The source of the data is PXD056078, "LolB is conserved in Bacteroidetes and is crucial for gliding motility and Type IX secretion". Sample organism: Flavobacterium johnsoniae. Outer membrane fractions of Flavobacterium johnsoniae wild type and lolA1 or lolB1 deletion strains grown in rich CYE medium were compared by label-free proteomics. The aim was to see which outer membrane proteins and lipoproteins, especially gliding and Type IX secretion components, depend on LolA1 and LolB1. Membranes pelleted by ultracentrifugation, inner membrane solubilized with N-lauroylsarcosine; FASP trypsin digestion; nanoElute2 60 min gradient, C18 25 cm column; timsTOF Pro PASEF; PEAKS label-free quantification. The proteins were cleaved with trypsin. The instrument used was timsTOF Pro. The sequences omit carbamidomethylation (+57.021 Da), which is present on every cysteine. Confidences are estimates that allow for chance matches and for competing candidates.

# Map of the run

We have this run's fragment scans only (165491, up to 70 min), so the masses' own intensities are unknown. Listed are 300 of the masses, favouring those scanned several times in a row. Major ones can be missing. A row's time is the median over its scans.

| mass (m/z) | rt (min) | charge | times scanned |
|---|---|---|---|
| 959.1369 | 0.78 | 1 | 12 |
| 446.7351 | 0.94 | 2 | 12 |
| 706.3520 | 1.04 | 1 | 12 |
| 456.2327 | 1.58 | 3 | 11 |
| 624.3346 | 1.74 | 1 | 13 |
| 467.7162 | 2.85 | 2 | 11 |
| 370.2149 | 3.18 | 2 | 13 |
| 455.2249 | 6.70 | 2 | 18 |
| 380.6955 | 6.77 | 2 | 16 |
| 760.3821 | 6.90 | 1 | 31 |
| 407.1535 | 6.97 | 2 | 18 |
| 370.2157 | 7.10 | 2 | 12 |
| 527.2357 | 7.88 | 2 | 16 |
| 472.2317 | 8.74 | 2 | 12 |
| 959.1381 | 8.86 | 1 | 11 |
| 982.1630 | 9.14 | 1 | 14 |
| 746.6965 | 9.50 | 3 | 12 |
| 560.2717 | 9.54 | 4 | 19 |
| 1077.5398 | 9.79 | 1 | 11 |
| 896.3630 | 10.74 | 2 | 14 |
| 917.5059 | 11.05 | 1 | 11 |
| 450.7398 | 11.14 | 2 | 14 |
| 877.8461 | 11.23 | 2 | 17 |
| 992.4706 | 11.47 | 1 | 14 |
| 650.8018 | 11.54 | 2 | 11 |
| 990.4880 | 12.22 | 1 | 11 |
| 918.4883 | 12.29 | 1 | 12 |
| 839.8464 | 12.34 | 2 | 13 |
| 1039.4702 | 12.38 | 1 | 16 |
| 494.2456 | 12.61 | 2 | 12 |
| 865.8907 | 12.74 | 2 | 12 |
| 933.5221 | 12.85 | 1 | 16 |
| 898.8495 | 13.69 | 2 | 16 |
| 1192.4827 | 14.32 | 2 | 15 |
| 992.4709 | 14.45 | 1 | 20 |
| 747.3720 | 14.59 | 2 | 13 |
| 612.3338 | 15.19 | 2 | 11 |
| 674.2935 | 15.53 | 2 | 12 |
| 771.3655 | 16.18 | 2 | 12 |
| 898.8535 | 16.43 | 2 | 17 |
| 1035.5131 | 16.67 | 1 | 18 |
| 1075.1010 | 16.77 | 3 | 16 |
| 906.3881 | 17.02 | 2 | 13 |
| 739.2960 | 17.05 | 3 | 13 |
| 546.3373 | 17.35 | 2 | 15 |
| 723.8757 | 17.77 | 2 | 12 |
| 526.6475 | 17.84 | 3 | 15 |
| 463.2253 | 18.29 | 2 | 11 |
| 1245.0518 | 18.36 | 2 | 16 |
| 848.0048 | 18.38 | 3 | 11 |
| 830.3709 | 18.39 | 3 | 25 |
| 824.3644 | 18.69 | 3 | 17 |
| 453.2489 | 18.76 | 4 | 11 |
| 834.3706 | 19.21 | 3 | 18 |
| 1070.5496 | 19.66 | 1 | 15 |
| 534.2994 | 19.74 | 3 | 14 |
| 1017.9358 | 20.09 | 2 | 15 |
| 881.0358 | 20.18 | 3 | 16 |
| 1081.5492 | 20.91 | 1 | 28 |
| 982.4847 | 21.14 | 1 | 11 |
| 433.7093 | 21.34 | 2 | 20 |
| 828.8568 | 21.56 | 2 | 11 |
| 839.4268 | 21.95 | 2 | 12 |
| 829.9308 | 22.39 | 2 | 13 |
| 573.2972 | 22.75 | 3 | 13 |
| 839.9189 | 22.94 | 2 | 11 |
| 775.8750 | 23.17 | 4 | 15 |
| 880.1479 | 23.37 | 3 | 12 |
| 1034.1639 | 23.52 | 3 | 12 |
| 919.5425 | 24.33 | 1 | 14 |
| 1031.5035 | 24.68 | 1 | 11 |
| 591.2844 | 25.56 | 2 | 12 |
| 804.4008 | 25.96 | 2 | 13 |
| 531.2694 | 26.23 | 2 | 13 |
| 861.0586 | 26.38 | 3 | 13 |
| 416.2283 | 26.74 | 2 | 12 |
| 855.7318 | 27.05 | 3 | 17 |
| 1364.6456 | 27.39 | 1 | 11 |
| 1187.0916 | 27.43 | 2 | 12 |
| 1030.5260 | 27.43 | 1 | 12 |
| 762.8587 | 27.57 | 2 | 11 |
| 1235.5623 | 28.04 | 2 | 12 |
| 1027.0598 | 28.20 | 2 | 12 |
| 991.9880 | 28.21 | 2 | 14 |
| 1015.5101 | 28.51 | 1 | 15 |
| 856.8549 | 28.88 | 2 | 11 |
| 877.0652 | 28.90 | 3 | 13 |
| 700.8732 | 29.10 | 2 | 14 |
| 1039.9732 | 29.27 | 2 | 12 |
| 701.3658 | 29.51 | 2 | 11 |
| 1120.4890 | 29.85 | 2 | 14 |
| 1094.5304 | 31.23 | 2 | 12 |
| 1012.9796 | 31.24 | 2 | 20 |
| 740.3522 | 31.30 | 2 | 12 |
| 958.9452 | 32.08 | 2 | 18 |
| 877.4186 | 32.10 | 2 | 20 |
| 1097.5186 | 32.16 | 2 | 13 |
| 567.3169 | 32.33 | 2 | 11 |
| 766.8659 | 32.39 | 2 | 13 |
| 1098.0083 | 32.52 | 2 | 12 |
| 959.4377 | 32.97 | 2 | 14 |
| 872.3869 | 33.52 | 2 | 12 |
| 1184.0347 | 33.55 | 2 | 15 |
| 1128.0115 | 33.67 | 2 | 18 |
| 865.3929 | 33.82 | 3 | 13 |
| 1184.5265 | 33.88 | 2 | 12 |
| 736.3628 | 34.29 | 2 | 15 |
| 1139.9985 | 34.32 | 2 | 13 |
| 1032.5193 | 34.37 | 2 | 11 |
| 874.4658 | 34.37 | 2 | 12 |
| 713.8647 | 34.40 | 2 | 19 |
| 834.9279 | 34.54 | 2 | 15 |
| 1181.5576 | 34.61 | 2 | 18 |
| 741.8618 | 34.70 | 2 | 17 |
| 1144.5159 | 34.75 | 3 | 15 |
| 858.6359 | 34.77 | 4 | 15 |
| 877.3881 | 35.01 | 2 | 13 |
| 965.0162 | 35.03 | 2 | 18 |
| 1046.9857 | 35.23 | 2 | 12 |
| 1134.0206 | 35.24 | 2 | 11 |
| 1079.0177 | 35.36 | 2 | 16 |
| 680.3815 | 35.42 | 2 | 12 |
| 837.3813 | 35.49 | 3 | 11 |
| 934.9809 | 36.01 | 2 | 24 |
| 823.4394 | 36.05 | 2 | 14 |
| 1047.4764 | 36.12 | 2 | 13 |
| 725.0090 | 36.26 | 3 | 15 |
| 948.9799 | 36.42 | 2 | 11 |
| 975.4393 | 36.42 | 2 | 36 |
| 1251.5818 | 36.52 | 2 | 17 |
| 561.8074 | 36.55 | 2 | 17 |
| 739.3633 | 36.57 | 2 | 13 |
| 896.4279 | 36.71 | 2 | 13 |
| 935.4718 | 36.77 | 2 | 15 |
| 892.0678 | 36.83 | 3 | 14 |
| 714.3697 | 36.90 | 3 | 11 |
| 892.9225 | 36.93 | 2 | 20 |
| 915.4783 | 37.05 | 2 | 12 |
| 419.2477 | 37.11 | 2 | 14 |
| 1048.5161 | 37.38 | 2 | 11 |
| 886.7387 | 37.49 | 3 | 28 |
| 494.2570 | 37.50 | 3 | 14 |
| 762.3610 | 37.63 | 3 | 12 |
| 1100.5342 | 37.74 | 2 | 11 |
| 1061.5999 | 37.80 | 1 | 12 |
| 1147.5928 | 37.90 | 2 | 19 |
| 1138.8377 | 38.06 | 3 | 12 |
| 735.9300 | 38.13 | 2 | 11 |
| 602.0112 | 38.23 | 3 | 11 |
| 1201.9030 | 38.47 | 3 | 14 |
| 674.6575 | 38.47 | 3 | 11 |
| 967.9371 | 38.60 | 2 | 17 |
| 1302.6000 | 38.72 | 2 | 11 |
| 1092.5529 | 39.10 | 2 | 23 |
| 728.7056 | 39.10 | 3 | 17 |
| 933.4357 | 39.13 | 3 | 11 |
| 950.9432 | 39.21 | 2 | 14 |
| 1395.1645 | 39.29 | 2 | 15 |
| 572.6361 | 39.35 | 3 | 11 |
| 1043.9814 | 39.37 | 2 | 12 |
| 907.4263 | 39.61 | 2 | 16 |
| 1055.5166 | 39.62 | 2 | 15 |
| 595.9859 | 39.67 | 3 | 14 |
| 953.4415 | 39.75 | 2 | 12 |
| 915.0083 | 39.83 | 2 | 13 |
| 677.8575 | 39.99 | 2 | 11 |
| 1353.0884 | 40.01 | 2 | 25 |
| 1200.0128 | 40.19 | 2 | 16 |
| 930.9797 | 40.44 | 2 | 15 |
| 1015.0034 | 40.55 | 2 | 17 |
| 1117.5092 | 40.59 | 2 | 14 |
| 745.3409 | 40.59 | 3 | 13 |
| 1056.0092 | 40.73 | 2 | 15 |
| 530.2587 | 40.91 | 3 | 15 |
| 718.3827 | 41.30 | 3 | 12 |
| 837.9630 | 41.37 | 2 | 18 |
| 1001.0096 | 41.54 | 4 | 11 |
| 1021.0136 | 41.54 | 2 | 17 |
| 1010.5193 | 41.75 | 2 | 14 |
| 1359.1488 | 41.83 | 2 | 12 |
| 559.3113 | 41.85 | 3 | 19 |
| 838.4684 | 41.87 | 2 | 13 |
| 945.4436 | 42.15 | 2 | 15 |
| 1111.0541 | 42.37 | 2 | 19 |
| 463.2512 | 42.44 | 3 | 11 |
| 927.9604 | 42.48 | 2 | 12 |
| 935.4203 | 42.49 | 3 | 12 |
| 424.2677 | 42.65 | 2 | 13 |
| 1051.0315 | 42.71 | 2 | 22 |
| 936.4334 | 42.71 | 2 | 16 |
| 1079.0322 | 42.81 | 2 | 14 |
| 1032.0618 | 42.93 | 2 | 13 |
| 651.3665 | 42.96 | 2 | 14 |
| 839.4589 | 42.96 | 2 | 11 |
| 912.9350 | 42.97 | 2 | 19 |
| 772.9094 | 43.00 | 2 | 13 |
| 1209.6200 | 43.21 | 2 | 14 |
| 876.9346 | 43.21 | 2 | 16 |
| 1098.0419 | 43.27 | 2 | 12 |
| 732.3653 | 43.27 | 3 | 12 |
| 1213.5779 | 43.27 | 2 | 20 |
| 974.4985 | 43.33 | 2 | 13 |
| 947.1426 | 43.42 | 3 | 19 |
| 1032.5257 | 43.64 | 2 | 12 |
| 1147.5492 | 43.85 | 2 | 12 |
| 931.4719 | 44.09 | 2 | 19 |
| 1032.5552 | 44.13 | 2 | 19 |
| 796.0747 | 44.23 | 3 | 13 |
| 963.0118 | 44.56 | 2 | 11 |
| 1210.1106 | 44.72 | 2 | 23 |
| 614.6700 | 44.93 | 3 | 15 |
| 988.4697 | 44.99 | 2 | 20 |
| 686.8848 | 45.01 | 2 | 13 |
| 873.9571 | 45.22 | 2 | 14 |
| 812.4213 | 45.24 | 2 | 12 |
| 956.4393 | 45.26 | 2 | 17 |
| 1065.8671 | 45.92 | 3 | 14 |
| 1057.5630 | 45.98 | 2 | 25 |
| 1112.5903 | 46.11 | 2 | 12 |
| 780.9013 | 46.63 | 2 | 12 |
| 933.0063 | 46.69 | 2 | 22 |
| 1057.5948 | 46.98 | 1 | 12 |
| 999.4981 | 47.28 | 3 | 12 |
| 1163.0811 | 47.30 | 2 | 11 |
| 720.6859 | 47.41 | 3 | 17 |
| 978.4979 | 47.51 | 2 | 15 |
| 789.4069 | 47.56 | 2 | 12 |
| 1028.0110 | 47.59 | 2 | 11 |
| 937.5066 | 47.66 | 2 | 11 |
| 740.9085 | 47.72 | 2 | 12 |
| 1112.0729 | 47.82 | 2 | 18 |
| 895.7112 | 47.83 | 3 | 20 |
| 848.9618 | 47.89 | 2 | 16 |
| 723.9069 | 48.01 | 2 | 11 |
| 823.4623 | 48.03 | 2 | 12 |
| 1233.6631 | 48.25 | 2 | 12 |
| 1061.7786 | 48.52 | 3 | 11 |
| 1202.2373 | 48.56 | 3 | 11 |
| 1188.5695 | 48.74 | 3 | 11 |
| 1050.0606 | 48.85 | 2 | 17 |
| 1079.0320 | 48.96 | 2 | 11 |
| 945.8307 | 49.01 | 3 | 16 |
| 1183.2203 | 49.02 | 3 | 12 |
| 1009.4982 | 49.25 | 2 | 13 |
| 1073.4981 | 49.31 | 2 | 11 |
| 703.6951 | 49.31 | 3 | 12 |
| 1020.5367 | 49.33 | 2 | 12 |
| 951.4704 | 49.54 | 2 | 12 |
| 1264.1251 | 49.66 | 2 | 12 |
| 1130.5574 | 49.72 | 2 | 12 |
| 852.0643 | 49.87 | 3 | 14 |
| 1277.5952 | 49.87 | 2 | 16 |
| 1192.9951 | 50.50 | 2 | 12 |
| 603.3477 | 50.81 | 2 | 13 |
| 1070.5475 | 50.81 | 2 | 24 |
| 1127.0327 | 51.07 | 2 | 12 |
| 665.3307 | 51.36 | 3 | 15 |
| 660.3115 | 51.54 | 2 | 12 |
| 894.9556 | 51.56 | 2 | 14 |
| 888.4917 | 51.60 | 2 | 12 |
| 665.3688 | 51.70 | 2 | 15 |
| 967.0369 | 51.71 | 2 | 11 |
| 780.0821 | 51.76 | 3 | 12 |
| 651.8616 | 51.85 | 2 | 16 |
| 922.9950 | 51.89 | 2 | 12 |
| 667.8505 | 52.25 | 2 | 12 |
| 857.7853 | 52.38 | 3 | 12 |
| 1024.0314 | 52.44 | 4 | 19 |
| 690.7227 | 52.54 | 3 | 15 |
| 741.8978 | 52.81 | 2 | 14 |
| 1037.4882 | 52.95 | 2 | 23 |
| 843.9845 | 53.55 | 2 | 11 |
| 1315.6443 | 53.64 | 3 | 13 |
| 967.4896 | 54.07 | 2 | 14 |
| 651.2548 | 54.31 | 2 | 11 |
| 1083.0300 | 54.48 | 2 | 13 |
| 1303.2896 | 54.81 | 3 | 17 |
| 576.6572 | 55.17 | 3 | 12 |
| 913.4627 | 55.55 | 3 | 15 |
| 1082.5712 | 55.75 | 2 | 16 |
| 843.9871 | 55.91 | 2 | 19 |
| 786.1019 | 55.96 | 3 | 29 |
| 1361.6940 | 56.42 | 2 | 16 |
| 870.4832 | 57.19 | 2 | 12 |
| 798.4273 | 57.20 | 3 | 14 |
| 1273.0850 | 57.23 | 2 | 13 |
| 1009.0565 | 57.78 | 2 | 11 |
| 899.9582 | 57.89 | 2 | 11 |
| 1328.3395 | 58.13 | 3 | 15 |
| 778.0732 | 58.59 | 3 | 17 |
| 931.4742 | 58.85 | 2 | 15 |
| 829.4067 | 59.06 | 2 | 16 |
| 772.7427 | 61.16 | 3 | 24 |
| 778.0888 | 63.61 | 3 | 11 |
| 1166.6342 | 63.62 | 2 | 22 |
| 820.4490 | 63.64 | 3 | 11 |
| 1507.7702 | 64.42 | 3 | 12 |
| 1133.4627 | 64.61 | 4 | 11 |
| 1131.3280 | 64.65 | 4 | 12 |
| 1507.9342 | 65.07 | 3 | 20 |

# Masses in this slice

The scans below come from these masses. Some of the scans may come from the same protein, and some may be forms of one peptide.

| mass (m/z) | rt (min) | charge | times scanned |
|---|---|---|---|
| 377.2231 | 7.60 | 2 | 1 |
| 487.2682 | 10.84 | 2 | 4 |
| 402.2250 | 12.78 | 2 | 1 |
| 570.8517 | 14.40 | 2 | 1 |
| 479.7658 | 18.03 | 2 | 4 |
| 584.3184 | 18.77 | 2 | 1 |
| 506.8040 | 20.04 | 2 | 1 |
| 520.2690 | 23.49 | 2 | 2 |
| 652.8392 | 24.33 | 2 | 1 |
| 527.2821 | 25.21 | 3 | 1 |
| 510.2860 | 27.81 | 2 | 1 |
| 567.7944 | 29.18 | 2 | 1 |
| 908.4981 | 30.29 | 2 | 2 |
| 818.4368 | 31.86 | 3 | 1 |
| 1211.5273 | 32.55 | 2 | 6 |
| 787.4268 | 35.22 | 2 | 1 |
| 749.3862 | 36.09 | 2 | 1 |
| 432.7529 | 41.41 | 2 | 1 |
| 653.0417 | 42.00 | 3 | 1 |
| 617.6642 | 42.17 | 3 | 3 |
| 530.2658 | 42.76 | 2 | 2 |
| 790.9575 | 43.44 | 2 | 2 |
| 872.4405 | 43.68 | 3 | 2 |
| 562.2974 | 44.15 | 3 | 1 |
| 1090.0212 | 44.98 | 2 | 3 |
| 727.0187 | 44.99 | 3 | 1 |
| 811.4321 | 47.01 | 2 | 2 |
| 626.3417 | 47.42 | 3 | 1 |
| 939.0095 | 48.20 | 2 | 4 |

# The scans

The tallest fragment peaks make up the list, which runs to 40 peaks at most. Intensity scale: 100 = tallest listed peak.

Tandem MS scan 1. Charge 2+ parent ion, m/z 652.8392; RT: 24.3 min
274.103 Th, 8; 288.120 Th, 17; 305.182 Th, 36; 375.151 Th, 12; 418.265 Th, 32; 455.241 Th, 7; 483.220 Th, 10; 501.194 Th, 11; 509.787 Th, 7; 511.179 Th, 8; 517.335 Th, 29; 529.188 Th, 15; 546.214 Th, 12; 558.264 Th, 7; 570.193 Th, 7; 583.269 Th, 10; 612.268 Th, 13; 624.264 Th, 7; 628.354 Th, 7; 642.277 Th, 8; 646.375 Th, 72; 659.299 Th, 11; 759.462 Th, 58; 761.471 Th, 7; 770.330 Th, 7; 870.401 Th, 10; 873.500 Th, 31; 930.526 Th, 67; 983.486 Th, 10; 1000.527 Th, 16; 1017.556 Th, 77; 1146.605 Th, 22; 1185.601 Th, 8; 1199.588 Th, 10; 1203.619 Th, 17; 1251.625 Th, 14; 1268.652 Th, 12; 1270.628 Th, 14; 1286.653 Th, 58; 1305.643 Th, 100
Annotated peaks:
  305.182 y3
  418.265 y4
  517.335 y5
  646.375 y6
  759.462 y7
  873.500 y8
  930.526 y9
  1017.556 y10
  1146.605 y11
  1203.619 y12
  288.120 b3
  375.151 b4
  546.214 b6
  659.299 b7
  1000.527 y10-17
  1185.601 y12-18
  529.188 b6-17
  642.277 b7-17
  770.330 b8-18
  274.103 GES internal
Possible peptides:
- TGESGNIEVISAK (prob. 99%)
Source protein: Outer membrane protein TolC (SAMN05444388_104238, A0A1M5MND3)

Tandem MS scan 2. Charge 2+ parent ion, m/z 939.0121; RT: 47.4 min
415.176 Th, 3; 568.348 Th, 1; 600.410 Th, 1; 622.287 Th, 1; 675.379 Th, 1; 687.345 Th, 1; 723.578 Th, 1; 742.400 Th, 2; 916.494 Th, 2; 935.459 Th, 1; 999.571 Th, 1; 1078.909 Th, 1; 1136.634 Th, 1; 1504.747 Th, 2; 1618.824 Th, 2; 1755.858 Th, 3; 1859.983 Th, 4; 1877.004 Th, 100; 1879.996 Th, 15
Annotated peaks:
  600.410 y5
  999.571 y9
  1136.634 y10
  675.379 y12^2
  415.176 b3
  935.459 b8
  1504.747 b13
  687.345 b12-17^2
  1877.004 parent
Possible peptides:
- NNWLNVHGLNDINLLK (prob. 90%)
Source protein: Magnesium transport protein CorA (corA, A0A1M5M5I4)

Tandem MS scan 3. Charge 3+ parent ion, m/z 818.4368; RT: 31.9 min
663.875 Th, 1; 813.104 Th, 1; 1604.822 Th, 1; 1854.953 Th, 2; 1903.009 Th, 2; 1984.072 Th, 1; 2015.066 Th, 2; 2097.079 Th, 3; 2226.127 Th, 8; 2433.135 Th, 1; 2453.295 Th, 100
Annotated peaks:
  1854.953 y15
  2097.079 y17
  2226.127 y18
  663.875 b11^2
  1903.009 b16
  2453.295 parent
Possible peptides:
- VKEIETQKEQLNYDLAIYQK (prob. 90%)
Source protein: Outer membrane protein TolC (SAMN05444388_104238, A0A1M5MND3)

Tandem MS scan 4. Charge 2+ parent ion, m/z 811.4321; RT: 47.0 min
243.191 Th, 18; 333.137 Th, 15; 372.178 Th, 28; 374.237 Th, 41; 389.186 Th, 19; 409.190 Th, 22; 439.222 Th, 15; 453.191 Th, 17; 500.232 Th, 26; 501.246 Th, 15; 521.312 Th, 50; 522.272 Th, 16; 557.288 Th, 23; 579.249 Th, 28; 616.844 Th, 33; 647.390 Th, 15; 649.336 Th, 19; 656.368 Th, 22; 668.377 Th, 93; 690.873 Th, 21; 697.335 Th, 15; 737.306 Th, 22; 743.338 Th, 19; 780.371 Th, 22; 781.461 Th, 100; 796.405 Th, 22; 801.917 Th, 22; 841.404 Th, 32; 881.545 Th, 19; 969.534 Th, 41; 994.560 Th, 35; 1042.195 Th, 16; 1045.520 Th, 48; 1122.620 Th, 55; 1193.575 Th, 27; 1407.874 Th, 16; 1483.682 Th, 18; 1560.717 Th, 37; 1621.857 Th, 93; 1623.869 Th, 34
Annotated peaks:
  374.237 y3
  521.312 y4
  668.377 y5
  781.461 y6
  994.560 y8
  1122.620 y9
  372.178 b3
  500.232 b4
  841.404 b7
  1621.857 parent
  522.272 LFFN internal
Possible peptides:
- LEEQQNVLFFNIK (prob. 99%)
Source protein: Magnesium transport protein CorA (corA, A0A1M5M5I4)

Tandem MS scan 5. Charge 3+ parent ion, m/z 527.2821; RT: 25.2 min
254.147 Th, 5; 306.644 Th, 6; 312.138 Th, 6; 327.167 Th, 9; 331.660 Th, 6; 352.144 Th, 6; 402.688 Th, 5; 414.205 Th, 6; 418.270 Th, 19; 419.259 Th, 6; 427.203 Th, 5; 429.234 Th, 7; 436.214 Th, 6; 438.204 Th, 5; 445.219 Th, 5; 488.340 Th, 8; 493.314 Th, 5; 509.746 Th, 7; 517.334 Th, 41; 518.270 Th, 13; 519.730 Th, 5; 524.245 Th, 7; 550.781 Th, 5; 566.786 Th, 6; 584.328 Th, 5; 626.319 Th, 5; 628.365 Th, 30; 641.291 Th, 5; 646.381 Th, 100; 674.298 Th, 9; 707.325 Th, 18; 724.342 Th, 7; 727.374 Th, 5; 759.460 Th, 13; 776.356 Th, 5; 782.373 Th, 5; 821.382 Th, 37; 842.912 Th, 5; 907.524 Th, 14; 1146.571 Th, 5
Against scan 1, the neutral mass is about 275.16 Da heavier. The peaks in common include scan 1's y4, y5, y6 and y7. Shifted by that mass: that scan's b6 to 821.382 (b8 here).
Annotated peaks:
  418.270 y4
  517.334 y5
  646.381 y6
  759.460 y7
  707.325 b7
  821.382 b8
  628.365 y6-18
  429.234 EVIS internal
Possible peptides:
- FKTGESGNIEVISAK (prob. 90%)
Source protein: Outer membrane protein TolC (SAMN05444388_104238, A0A1M5MND3)

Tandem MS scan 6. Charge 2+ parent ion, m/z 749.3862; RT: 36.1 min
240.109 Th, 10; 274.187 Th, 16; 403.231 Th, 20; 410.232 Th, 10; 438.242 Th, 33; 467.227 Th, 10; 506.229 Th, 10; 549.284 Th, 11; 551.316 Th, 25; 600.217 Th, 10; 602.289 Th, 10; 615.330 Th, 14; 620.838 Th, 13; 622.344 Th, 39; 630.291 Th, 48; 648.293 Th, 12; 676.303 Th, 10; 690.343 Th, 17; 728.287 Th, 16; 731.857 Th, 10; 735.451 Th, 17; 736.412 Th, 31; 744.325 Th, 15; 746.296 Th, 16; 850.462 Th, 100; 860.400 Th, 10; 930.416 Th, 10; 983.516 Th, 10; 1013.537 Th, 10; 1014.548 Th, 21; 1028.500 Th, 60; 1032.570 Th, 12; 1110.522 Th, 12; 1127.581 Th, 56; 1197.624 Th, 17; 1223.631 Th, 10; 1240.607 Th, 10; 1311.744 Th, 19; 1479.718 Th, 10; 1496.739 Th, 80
Annotated peaks:
  438.242 y3
  551.316 y4
  622.344 y5
  735.451 y6
  850.462 y7
  1013.537 y8
  1127.581 y9
  620.838 y10^2
  648.293 b5
  1223.631 y10-17
  467.227 b4-18
  630.291 b5-18
  746.296 b6-17
  930.416 b8-17
  506.229 LNYD internal
Possible peptides:
- EQLNYDLAIYQK (prob. 99%)
Source protein: Outer membrane protein TolC (SAMN05444388_104238, A0A1M5MND3)

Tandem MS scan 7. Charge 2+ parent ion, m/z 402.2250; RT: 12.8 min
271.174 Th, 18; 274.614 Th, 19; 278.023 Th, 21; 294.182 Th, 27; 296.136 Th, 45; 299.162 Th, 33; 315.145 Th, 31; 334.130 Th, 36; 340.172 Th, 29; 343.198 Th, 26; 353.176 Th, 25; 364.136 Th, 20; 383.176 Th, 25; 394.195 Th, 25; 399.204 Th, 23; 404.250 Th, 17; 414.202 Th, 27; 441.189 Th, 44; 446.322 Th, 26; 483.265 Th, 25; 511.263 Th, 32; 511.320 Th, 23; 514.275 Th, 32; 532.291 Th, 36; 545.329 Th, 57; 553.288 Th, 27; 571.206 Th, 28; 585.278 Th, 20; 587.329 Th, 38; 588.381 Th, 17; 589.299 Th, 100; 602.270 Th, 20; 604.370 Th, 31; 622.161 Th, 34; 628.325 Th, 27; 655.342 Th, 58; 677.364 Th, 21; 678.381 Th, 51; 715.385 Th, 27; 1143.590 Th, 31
Annotated peaks:
  294.182 y2
  532.291 y4
  589.299 y5
  514.275 y4-18
Possible peptides:
- TIGTHFK (prob. 45%)
Source protein: Magnesium transport protein CorA (corA, A0A1M5M5I4), if the peptide is right

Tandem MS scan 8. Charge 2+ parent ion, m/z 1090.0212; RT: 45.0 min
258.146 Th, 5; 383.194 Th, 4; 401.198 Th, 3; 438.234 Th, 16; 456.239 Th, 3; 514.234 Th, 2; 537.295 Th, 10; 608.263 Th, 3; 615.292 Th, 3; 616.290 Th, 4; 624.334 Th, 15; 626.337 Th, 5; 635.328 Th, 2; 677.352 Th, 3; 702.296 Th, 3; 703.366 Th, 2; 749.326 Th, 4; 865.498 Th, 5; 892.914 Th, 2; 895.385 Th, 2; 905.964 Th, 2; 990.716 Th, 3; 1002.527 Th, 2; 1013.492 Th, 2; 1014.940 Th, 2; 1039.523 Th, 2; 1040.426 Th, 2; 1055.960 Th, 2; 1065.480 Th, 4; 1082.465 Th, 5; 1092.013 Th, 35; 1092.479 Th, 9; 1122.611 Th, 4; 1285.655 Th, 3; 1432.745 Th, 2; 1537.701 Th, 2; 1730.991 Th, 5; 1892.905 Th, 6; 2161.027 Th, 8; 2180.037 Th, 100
Annotated peaks:
  438.234 y3
  624.334 y5
  401.198 b4
  895.385 b8
  258.146 y2-17
  383.194 b4-18
  514.234 b5-18
  1537.701 b13-18
Possible peptides:
- AESLMTDFYQQQISVYQK (prob. 90%)
Source protein: Outer membrane protein TolC (SAMN05444388_104238, A0A1M5MND3)

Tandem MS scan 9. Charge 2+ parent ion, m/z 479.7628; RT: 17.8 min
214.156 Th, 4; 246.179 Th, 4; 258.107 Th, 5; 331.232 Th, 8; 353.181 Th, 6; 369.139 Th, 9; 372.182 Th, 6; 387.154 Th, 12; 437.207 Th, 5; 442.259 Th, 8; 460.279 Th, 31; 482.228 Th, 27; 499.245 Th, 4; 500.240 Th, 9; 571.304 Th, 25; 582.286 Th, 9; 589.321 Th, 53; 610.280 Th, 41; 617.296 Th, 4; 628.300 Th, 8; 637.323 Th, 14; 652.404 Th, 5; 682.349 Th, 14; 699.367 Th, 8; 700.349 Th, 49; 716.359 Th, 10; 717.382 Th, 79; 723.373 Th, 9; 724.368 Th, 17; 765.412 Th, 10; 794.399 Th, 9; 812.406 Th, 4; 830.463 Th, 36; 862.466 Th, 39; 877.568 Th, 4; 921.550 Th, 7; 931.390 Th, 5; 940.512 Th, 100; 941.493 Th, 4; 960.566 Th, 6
Annotated peaks:
  331.232 y3
  460.279 y4
  589.321 y5
  717.382 y6
  830.463 y7
  499.245 b4
  628.300 b5
  812.406 b7
  442.259 y4-18
  571.304 y5-18
  699.367 y6-18
  700.349 y6-17
  353.181 b3-17
  482.228 b4-17
  610.280 b5-18
  723.373 b6-18
  794.399 b7-18
  214.156 a2
  258.107 QE internal
  369.139 QEE-18 internal
  387.154 QEE internal
  500.240 LQEE internal
Possible peptides:
- QLQEELAK (prob. 99%)
Source protein: Outer membrane protein TolC (SAMN05444388_104238, A0A1M5MND3)

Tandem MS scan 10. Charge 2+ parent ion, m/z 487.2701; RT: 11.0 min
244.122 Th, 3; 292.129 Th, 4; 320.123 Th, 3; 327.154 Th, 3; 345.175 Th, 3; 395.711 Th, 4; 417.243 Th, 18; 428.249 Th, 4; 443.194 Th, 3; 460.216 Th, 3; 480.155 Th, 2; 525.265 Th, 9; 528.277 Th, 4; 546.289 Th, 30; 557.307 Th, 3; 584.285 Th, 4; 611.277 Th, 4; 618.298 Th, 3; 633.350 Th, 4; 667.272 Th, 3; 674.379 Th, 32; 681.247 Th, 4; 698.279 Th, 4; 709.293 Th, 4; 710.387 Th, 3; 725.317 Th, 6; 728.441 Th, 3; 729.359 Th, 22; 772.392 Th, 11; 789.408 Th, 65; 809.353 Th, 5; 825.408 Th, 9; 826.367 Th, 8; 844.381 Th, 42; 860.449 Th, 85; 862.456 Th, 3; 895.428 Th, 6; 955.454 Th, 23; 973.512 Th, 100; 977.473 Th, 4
Annotated peaks:
  417.243 y3
  546.289 y4
  674.379 y5
  789.408 y6
  860.449 y7
  428.249 b4
  528.277 y4-18
  772.392 y6-17
Possible peptides:
- IADKEIER (prob. 99%)
Source protein: Outer membrane protein TolC (SAMN05444388_104238, A0A1M5MND3)

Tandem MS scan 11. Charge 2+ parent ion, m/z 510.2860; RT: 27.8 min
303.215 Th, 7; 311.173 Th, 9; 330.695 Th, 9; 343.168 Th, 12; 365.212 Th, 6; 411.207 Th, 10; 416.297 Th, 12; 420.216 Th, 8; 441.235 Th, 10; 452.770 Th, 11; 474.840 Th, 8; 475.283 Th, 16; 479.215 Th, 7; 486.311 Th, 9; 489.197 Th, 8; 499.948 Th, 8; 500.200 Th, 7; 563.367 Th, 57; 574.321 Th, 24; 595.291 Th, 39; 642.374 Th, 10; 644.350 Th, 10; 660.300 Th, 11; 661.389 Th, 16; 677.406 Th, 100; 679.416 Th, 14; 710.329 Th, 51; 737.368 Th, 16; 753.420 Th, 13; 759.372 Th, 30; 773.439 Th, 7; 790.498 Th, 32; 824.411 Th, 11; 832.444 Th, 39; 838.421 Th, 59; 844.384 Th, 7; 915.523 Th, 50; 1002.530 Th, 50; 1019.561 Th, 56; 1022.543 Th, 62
Annotated peaks:
  303.215 y2
  416.297 y3
  563.367 y4
  677.406 y5
  790.498 y6
  452.770 y7^2
  343.168 b3
  330.695 y5-17^2
  1019.561 parent
Possible peptides:
- DNLNFLKR (prob. 99%)
Source protein: Magnesium transport protein CorA (corA, A0A1M5M5I4)

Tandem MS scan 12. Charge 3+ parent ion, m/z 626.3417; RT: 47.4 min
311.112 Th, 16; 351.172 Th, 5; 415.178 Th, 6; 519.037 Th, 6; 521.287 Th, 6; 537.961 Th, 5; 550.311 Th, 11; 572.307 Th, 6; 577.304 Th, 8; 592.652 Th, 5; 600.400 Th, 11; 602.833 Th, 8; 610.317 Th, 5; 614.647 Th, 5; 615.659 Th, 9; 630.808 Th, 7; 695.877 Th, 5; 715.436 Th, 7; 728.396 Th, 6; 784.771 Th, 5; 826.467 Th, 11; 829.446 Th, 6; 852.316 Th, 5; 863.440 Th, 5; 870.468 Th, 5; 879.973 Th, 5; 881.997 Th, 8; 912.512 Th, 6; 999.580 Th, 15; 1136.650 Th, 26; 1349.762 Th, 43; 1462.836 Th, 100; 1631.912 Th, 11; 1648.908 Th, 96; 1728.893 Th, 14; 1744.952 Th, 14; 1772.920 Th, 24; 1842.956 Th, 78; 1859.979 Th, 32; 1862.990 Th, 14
The same neutral mass as scan 2, at another charge and at about the same time. The peaks in common include that scan's b3, y5, y9 and y10.
Annotated peaks:
  600.400 y5
  715.436 y6
  999.580 y9
  1136.650 y10
  1349.762 y12
  1462.836 y13
  1648.908 y14
  550.311 y14^3
  881.997 y15^2
  415.178 b3
  1631.912 y14-17
  1744.952 y15-18
Possible peptides:
- NNWLNVHGLNDINLLK (prob. 99%)
Source protein: Magnesium transport protein CorA (corA, A0A1M5M5I4)

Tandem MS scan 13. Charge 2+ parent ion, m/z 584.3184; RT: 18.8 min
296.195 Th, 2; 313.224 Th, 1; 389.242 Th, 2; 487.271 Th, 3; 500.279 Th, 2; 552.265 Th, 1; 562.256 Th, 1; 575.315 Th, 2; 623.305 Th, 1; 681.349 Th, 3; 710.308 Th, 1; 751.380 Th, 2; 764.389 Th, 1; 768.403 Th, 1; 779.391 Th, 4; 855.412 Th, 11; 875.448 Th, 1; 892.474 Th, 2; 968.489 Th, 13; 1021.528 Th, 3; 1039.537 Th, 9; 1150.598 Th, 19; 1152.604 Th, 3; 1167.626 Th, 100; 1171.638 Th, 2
Annotated peaks:
  389.242 y3
  681.349 y5
  855.412 y7
  968.489 y8
  1039.537 y9
  313.224 b3
  779.391 b7
  892.474 b8
  1021.528 b9
  500.279 y4-18
  296.195 b3-17
  875.448 b8-17
  575.315 parent-18^2
  1167.626 parent
Possible peptides:
- KALSSYELEK (prob. 99%)
Source protein: Outer membrane protein TolC (SAMN05444388_104238, A0A1M5MND3)

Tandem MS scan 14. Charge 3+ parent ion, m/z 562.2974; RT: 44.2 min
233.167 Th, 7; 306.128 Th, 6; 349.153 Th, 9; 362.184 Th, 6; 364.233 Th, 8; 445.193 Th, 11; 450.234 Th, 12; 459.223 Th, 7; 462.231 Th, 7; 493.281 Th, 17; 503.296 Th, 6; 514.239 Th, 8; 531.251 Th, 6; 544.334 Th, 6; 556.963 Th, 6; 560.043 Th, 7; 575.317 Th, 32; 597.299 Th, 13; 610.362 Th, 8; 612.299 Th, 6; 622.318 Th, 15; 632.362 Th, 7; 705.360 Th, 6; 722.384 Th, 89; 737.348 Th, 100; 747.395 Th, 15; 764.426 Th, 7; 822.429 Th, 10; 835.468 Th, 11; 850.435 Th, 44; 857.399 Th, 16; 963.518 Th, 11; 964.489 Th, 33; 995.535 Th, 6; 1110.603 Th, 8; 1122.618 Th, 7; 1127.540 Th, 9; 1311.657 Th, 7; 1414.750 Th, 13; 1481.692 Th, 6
Annotated peaks:
  462.231 y4
  575.317 y5
  722.384 y6
  835.468 y7
  364.233 b3
  493.281 b4
  622.318 b5
  737.348 b6
  850.435 b7
  963.518 b8
  705.360 y6-17
Possible peptides:
- HLIEEDLLFLNSNK (prob. 90%)
Source protein: Heme oxygenase (Fjoh_3937, A5FCX1)

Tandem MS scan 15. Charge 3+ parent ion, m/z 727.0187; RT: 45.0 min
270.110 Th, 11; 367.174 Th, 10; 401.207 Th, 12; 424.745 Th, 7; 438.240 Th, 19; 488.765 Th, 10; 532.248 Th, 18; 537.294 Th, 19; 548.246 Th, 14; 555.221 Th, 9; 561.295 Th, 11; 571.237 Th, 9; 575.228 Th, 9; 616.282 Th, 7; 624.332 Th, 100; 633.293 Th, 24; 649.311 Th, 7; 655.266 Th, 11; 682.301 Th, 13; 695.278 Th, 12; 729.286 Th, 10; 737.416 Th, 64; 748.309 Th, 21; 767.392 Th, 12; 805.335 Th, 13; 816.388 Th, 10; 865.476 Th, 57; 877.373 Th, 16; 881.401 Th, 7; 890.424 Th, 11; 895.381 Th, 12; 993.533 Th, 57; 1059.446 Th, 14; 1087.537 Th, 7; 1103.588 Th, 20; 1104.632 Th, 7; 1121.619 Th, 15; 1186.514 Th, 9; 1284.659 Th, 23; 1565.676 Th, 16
Same neutral mass as scan 8, at another charge and at about the same time. The peaks in common include scan 8's b4, b8, y3 and y5.
Annotated peaks:
  438.240 y3
  537.294 y4
  624.332 y5
  737.416 y6
  865.476 y7
  993.533 y8
  561.295 y9^2
  1284.659 y10
  401.207 b4
  532.248 b5
  633.293 b6
  748.309 b7
  895.381 b8
  1186.514 b10
  488.765 y8-17^2
  1103.588 y9-18
  881.401 y14-17^2
  270.110 b3-18
  877.373 b8-18
  548.246 YQQQ internal
Possible peptides:
- AESLMTDFYQQQISVYQK (prob. 99%)
Source protein: Outer membrane protein TolC (SAMN05444388_104238, A0A1M5MND3)

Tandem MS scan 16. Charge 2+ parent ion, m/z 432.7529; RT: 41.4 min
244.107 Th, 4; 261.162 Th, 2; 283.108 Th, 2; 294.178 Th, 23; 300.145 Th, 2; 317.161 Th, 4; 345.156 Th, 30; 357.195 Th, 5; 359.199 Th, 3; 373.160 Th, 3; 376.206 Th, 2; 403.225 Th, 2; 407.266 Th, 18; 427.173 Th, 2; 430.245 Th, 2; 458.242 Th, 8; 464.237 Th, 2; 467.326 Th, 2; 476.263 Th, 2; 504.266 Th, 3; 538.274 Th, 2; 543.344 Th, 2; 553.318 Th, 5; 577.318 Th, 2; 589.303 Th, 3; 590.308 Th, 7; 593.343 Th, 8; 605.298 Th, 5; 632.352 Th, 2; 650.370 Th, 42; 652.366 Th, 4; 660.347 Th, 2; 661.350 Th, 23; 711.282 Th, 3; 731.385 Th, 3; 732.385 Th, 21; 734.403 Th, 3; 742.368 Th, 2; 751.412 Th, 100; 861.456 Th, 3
Annotated peaks:
  294.178 y2
  407.266 y3
  593.343 y4
  650.370 y5
  751.412 y6
  376.206 y6^2
  458.242 b4
  553.318 b5-18
  430.245 a4
  244.107 GW internal
  345.156 TGW internal
Possible peptides:
- ITGWLFK (prob. 99%)
Source protein: MFS transporter (BKM63_07255, A0A1J7CM96)

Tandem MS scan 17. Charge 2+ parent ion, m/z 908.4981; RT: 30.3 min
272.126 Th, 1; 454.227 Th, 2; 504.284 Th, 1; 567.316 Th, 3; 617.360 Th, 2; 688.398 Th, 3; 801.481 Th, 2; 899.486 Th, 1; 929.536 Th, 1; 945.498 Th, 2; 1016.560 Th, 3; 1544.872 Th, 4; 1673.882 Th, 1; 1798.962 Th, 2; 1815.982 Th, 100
Annotated peaks:
  504.284 y4
  617.360 y5
  688.398 y6
  801.481 y7
  929.536 y8
  1016.560 y9
  1544.872 y14
  1673.882 y15
  272.126 b3
  454.227 b5-18
  567.316 b6-18
  899.486 parent-18^2
  1815.982 parent
Possible peptides:
- AAEISISQSQLALDKNK (prob. 99%)
Source protein: Outer membrane protein TolC (SAMN05444388_104238, A0A1M5MND3)

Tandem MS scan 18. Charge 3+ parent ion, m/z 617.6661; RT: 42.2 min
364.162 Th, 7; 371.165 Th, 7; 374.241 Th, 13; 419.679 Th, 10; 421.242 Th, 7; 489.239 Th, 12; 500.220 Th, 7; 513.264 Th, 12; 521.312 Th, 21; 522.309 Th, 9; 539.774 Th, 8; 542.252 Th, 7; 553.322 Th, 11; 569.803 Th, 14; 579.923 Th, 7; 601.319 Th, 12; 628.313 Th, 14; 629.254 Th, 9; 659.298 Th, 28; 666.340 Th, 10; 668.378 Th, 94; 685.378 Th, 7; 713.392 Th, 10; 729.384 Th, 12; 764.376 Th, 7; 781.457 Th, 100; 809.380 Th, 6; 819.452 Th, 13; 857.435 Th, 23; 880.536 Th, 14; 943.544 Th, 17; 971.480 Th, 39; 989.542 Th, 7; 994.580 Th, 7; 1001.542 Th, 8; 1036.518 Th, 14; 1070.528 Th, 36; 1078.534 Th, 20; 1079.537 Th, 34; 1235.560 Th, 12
Against scan 4, this peptide measures about 229.13 Da heavier. The peaks in common include scan 4's y3, y4, y5, y6 and y8. Shifted by that mass: that scan's b3 to 601.319 (b5 here), b7 to 1070.528 (b9 here).
Annotated peaks:
  374.241 y3
  521.312 y4
  668.378 y5
  781.457 y6
  880.536 y7
  994.580 y8
  601.319 b5
  729.384 b6
  857.435 b7
  971.480 b8
  1070.528 b9
  371.165 QQN internal
Possible peptides:
- TKLEEQQNVLFFNIK (prob. 90%)
Source protein: Magnesium transport protein CorA (corA, A0A1M5M5I4)

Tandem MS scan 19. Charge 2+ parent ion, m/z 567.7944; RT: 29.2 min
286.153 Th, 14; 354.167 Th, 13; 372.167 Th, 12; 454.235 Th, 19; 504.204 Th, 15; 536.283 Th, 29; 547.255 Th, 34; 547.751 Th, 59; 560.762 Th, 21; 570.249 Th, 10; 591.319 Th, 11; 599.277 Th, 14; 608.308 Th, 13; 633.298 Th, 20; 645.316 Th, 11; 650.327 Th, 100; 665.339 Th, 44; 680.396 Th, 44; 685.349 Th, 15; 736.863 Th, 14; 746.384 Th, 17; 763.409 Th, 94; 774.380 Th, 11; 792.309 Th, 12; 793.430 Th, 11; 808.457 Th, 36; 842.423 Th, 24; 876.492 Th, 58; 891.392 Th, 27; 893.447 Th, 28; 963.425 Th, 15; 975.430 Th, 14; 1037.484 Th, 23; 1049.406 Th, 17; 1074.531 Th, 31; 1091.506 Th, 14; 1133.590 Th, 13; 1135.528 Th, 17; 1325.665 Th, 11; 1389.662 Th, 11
Annotated peaks:
  536.283 y4
  650.327 y5
  763.409 y6
  876.492 y7
  633.298 y5-17
  746.384 y6-17
  354.167 b3-18
Possible peptides:
- EELLNNFQK (prob. 99%)
Source protein: Outer membrane protein TolC (SAMN05444388_104238, A0A1M5MND3)

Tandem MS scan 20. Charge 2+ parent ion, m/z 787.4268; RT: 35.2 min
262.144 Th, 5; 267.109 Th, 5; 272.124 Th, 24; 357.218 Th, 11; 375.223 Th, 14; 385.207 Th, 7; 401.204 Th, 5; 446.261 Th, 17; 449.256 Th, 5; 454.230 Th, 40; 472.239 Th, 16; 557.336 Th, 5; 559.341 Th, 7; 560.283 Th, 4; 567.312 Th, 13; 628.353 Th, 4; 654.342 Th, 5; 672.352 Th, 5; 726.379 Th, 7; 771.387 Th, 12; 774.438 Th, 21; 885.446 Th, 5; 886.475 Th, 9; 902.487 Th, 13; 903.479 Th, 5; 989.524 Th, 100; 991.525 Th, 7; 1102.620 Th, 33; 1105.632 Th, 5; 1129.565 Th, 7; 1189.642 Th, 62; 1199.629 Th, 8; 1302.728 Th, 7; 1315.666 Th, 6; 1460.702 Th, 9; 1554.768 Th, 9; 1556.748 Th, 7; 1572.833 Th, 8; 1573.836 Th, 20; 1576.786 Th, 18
Relative to scan 17, the neutral mass is about 242.14 Da lighter. Recurring here: scan 17's b3. Moved by the same mass: scan 17's y4 to 262.144 (y2 here), y5 to 375.223 (y3 here), y6 to 446.261 (y4 here), y7 to 559.341 (y5 here), y14 to 1302.728 (y12 here).
Annotated peaks:
  262.144 y2
  375.223 y3
  446.261 y4
  559.341 y5
  774.438 y7
  902.487 y8
  989.524 y9
  1102.620 y10
  1189.642 y11
  1302.728 y12
  272.124 b3
  385.207 b4
  472.239 b5
  672.352 b7
  1199.629 b12
  357.218 y3-18
  454.230 b5-18
  567.312 b6-18
  654.342 b7-18
  1573.836 parent
  401.204 AEIS internal
Possible peptides:
- AAEISISQSQLALDK (prob. 99%)
Source protein: Outer membrane protein TolC (SAMN05444388_104238, A0A1M5MND3)

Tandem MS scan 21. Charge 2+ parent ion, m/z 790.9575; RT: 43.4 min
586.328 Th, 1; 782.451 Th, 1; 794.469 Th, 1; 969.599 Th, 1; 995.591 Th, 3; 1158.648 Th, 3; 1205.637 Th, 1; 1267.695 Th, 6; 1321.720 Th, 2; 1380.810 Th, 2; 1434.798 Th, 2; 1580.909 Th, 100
Annotated peaks:
  586.328 y4
  1267.695 y10
  1380.810 y11
  995.591 b9
  1158.648 b10
  1321.720 b11
  1434.798 b12
  782.451 parent-17^2
  1580.909 parent
Possible peptides:
- SIIPLRDSLYYLK (prob. 99%)
Source protein: Magnesium transport protein CorA (corA, A0A1M5M5I4)

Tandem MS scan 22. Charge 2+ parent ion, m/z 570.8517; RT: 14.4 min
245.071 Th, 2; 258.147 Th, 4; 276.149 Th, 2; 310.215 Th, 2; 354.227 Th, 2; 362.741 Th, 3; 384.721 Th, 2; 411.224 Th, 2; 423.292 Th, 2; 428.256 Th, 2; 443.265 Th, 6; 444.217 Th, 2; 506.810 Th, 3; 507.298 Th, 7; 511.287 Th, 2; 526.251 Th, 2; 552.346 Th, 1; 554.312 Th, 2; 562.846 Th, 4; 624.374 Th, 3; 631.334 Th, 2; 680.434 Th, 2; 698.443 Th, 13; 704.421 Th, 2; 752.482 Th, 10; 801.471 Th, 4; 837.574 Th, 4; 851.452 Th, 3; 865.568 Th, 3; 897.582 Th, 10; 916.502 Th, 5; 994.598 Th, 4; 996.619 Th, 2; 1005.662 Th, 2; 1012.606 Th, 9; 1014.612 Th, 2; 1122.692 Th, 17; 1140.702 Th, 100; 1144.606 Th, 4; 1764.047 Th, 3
Annotated peaks:
  698.443 y6
  897.582 y8
  1012.606 y9
  506.810 y9^2
  443.265 b4
  752.482 b7
  865.568 b8
  994.598 b9
  258.147 y2-18
  680.434 y6-18
  1140.702 parent
Possible peptides:
- KDAKPVILEK (prob. 90%)
Source protein: Magnesium transport protein CorA (corA, A0A1M5M5I4)

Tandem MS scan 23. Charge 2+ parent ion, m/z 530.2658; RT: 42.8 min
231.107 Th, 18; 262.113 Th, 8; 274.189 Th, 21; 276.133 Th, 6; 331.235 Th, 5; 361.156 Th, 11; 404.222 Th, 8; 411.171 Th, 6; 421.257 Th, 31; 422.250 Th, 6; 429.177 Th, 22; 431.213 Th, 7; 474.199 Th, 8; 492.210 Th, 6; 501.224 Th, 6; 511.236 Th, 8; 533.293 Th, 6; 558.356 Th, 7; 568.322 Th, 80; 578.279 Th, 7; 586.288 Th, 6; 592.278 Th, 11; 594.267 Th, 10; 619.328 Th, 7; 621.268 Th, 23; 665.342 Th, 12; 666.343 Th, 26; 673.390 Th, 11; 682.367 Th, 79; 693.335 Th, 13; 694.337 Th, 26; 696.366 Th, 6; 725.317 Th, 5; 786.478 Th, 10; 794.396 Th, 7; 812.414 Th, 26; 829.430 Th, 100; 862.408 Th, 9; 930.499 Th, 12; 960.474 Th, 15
Annotated peaks:
  274.189 y2
  421.257 y3
  568.322 y4
  682.367 y5
  829.430 y6
  930.499 y7
  492.210 b4
  404.222 y3-17
  665.342 y5-17
  812.414 y6-17
  474.199 b4-18
  621.268 b5-18
Possible peptides:
- ETFNFFVR (prob. 99%)
Source protein: Magnesium transport protein CorA (corA, A0A1M5M5I4)

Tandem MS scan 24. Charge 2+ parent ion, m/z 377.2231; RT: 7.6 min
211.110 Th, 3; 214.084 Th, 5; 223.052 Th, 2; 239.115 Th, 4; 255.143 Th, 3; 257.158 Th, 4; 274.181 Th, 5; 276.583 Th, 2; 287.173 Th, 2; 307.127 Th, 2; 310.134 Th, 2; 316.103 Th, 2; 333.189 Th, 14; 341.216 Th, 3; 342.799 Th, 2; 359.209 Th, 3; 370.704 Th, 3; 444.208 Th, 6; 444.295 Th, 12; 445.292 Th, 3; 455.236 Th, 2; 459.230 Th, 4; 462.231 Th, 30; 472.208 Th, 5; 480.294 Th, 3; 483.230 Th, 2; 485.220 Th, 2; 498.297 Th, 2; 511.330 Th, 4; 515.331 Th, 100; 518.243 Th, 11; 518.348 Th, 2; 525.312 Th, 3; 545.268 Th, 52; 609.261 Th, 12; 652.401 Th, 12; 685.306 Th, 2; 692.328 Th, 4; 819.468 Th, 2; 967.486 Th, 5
Annotated peaks:
  444.295 y4
  515.331 y5
  652.401 y6
  239.115 b2
  257.158 y2-17
  498.297 y5-17
  341.216 AGIV internal
Possible peptides:
- THAGIVR (prob. 85%)
Source protein: Magnesium transport protein CorA (corA, A0A1M5M5I4)

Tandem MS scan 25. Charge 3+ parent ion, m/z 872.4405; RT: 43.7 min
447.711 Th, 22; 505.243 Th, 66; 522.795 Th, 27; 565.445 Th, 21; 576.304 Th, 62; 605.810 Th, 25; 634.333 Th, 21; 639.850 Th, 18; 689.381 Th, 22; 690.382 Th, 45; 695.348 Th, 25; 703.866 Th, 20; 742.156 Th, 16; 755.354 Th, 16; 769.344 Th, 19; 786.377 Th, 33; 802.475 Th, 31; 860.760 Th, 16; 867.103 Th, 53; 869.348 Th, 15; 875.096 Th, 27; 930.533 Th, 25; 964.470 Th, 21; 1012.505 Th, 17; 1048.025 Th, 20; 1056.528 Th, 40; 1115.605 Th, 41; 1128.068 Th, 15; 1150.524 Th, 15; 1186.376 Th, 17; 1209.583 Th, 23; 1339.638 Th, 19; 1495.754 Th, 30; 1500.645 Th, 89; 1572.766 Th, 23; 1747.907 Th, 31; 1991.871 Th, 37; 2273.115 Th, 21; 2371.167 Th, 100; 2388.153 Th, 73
Annotated peaks:
  576.304 y5
  689.381 y6
  802.475 y7
  930.533 y8
  522.795 y9^2
  1115.605 y10
  639.850 y11^2
  703.866 y12^2
  2388.153 y20
  505.243 b4
  1209.583 b10
  786.377 b13^2
  695.348 y12-17^2
  2371.167 y20-17
Possible peptides:
- NLNYYKNEGLQYANQIIETAQK (prob. 90%)
Source protein: Outer membrane protein TolC (SAMN05444388_104238, A0A1M5MND3)

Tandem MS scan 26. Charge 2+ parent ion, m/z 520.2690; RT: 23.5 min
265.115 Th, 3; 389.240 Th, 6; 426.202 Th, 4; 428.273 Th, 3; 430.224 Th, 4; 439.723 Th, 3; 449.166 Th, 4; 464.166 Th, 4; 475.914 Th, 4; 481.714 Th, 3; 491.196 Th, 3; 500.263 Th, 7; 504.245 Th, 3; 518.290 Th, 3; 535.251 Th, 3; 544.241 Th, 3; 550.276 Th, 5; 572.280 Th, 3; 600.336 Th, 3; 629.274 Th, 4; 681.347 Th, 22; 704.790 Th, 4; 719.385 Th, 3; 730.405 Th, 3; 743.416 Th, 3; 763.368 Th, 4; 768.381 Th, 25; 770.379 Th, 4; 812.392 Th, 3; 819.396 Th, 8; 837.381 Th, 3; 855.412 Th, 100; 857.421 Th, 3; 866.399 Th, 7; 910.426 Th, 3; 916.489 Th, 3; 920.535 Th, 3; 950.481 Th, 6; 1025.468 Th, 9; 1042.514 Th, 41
Compared with scan 13, this peptide measures about 128.10 Da lighter. Shared peaks include that scan's y3, y5 and y7.
Annotated peaks:
  389.240 y3
  518.290 y4
  681.347 y5
  768.381 y6
  855.412 y7
  950.481 y8-18
  504.245 b5-18
Possible peptides:
- ALSSYELEK (prob. 99%)
Source protein: Outer membrane protein TolC (SAMN05444388_104238, A0A1M5MND3)

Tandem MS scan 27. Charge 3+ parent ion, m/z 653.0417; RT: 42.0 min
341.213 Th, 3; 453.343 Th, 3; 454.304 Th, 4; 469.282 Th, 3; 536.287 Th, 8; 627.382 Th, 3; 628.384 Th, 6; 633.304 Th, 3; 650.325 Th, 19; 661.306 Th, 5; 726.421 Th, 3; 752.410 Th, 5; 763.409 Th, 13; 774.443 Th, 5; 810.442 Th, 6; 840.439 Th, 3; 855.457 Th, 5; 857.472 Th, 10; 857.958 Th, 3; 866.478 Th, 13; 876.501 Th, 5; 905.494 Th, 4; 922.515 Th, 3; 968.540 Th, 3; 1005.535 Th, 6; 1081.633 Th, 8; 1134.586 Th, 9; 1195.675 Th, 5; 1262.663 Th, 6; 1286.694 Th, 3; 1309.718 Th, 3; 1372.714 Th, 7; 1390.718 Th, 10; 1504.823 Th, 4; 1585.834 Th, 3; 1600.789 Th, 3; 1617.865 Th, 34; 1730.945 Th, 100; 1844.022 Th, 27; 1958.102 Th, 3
Against scan 19, this peptide measures about 822.53 Da heavier. Shared peaks include scan 19's y4, y5, y6 and y7.
Annotated peaks:
  536.287 y4
  650.325 y5
  763.409 y6
  876.501 y7
  1005.535 y8
  1134.586 y9
  1262.663 y10
  1390.718 y11
  752.410 y12^2
  1617.865 y13
  1730.945 y14
  1844.022 y15
  922.515 y15^2
  454.304 b4
  1081.633 b9
  633.304 y5-17
  1372.714 y11-18
  857.472 y14-17^2
Possible peptides:
- IILNLQKEELLNNFQK (prob. 99%)
Source protein: Outer membrane protein TolC (SAMN05444388_104238, A0A1M5MND3)

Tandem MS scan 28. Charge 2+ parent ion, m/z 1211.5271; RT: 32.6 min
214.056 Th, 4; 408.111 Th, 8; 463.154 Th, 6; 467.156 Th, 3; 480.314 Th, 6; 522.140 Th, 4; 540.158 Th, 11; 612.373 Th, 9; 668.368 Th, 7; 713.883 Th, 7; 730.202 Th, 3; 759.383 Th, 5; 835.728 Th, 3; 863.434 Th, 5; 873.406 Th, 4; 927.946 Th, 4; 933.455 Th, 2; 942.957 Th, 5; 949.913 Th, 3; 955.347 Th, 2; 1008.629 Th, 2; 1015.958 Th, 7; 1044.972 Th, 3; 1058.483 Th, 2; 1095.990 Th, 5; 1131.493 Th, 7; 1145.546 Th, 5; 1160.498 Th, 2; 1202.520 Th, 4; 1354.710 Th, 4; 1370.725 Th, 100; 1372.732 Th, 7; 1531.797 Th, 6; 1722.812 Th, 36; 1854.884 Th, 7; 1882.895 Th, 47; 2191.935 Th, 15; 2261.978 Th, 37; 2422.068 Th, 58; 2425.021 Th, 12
Annotated peaks: -
Possible peptides: unknown

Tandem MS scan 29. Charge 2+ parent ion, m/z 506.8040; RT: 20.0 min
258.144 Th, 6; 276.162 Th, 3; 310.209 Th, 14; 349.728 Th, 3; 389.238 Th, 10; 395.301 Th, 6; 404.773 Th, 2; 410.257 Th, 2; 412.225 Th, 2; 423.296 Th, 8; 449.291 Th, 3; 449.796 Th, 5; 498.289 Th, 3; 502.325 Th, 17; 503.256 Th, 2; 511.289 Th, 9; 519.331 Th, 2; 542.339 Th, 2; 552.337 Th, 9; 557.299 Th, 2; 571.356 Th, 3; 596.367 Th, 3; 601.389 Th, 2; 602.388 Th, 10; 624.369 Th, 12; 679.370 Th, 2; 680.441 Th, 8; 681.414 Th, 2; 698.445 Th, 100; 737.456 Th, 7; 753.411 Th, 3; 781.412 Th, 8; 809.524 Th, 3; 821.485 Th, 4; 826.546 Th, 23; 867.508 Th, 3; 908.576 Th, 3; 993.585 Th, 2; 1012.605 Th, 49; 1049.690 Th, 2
Annotated peaks:
  389.238 y3
  502.325 y4
  601.389 y5
  698.445 y6
  349.728 y6^2
  826.546 y7
  449.291 y8^2
  412.225 b4
  511.289 b5
  624.369 b6
  737.456 b7
  258.144 y2-18
  680.441 y6-18
  681.414 y6-17
  809.524 y7-17
  404.773 y7-18^2
  498.289 parent-17^2
  1012.605 parent
  423.296 PVIL internal
  552.337 PVILE internal
Possible peptides:
- DAKPVILEK (prob. 99%)
Source protein: Magnesium transport protein CorA (corA, A0A1M5M5I4)

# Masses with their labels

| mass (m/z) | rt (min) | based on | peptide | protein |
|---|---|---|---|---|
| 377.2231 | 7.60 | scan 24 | THAGIVR | corA |
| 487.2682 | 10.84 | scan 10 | IADKEIER | Outer membrane protein TolC (A0A1M5MND3) |
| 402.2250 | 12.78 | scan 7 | TIGTHFK (only a guess) | corA, if the peptide is right |
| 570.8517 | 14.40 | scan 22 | KDAKPVILEK | corA |
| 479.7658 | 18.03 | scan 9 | QLQEELAK | Outer membrane protein TolC (A0A1M5MND3) |
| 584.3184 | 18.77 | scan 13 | KALSSYELEK | Outer membrane protein TolC (A0A1M5MND3) |
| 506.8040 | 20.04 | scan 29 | DAKPVILEK | corA |
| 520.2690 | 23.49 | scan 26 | ALSSYELEK | Outer membrane protein TolC (A0A1M5MND3) |
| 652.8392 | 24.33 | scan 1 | TGESGNIEVISAK | Outer membrane protein TolC (A0A1M5MND3) |
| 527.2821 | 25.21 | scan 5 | FKTGESGNIEVISAK | Outer membrane protein TolC (A0A1M5MND3) |
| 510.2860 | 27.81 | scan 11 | DNLNFLKR | corA |
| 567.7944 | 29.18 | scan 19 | EELLNNFQK | Outer membrane protein TolC (A0A1M5MND3) |
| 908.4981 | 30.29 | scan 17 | AAEISISQSQLALDKNK | Outer membrane protein TolC (A0A1M5MND3) |
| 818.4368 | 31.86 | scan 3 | VKEIETQKEQLNYDLAIYQK | Outer membrane protein TolC (A0A1M5MND3) |
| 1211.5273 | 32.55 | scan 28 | no label | - |
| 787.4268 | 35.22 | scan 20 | AAEISISQSQLALDK | Outer membrane protein TolC (A0A1M5MND3) |
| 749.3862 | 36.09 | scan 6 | EQLNYDLAIYQK | Outer membrane protein TolC (A0A1M5MND3) |
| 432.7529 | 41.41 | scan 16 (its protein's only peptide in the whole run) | ITGWLFK | MFS transporter (A0A1J7CM96) (rests on one peptide) |
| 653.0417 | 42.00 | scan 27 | IILNLQKEELLNNFQK | Outer membrane protein TolC (A0A1M5MND3) |
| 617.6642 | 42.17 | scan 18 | TKLEEQQNVLFFNIK | corA |
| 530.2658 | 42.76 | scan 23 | ETFNFFVR | corA |
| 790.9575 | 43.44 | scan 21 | SIIPLRDSLYYLK | corA |
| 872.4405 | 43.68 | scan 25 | NLNYYKNEGLQYANQIIETAQK | Outer membrane protein TolC (A0A1M5MND3) |
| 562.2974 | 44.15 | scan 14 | HLIEEDLLFLNSNK | Heme oxygenase (A5FCX1) |
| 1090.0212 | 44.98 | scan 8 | AESLMTDFYQQQISVYQK | Outer membrane protein TolC (A0A1M5MND3) |
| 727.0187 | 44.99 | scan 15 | AESLMTDFYQQQISVYQK | Outer membrane protein TolC (A0A1M5MND3) |
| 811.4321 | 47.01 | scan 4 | LEEQQNVLFFNIK | corA |
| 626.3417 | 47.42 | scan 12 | NNWLNVHGLNDINLLK | corA |
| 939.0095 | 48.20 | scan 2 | NNWLNVHGLNDINLLK | corA |

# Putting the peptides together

- Scans 1, 3, 5, 6, 8, 9, 10, 13, 15, 17, 19, 20, 25, 26 and 27: 14 peptides of Outer membrane protein TolC (SAMN05444388_104238, A0A1M5MND3). These scans cover residues 57-64, 113-120, 126-135, 172-186, 189-208, 240-257, 307-339 and 343-364 of its 412 residues.
- Scans 2, 4, 11, 12, 18, 21, 22, 23, 24 and 29: 9 peptides of Magnesium transport protein CorA (corA, A0A1M5M5I4). These scans cover residues 60-75, 98-112, 157-163, 202-211, 217-237 and 252-259 of its 357 residues. Scan 7 may belong here too.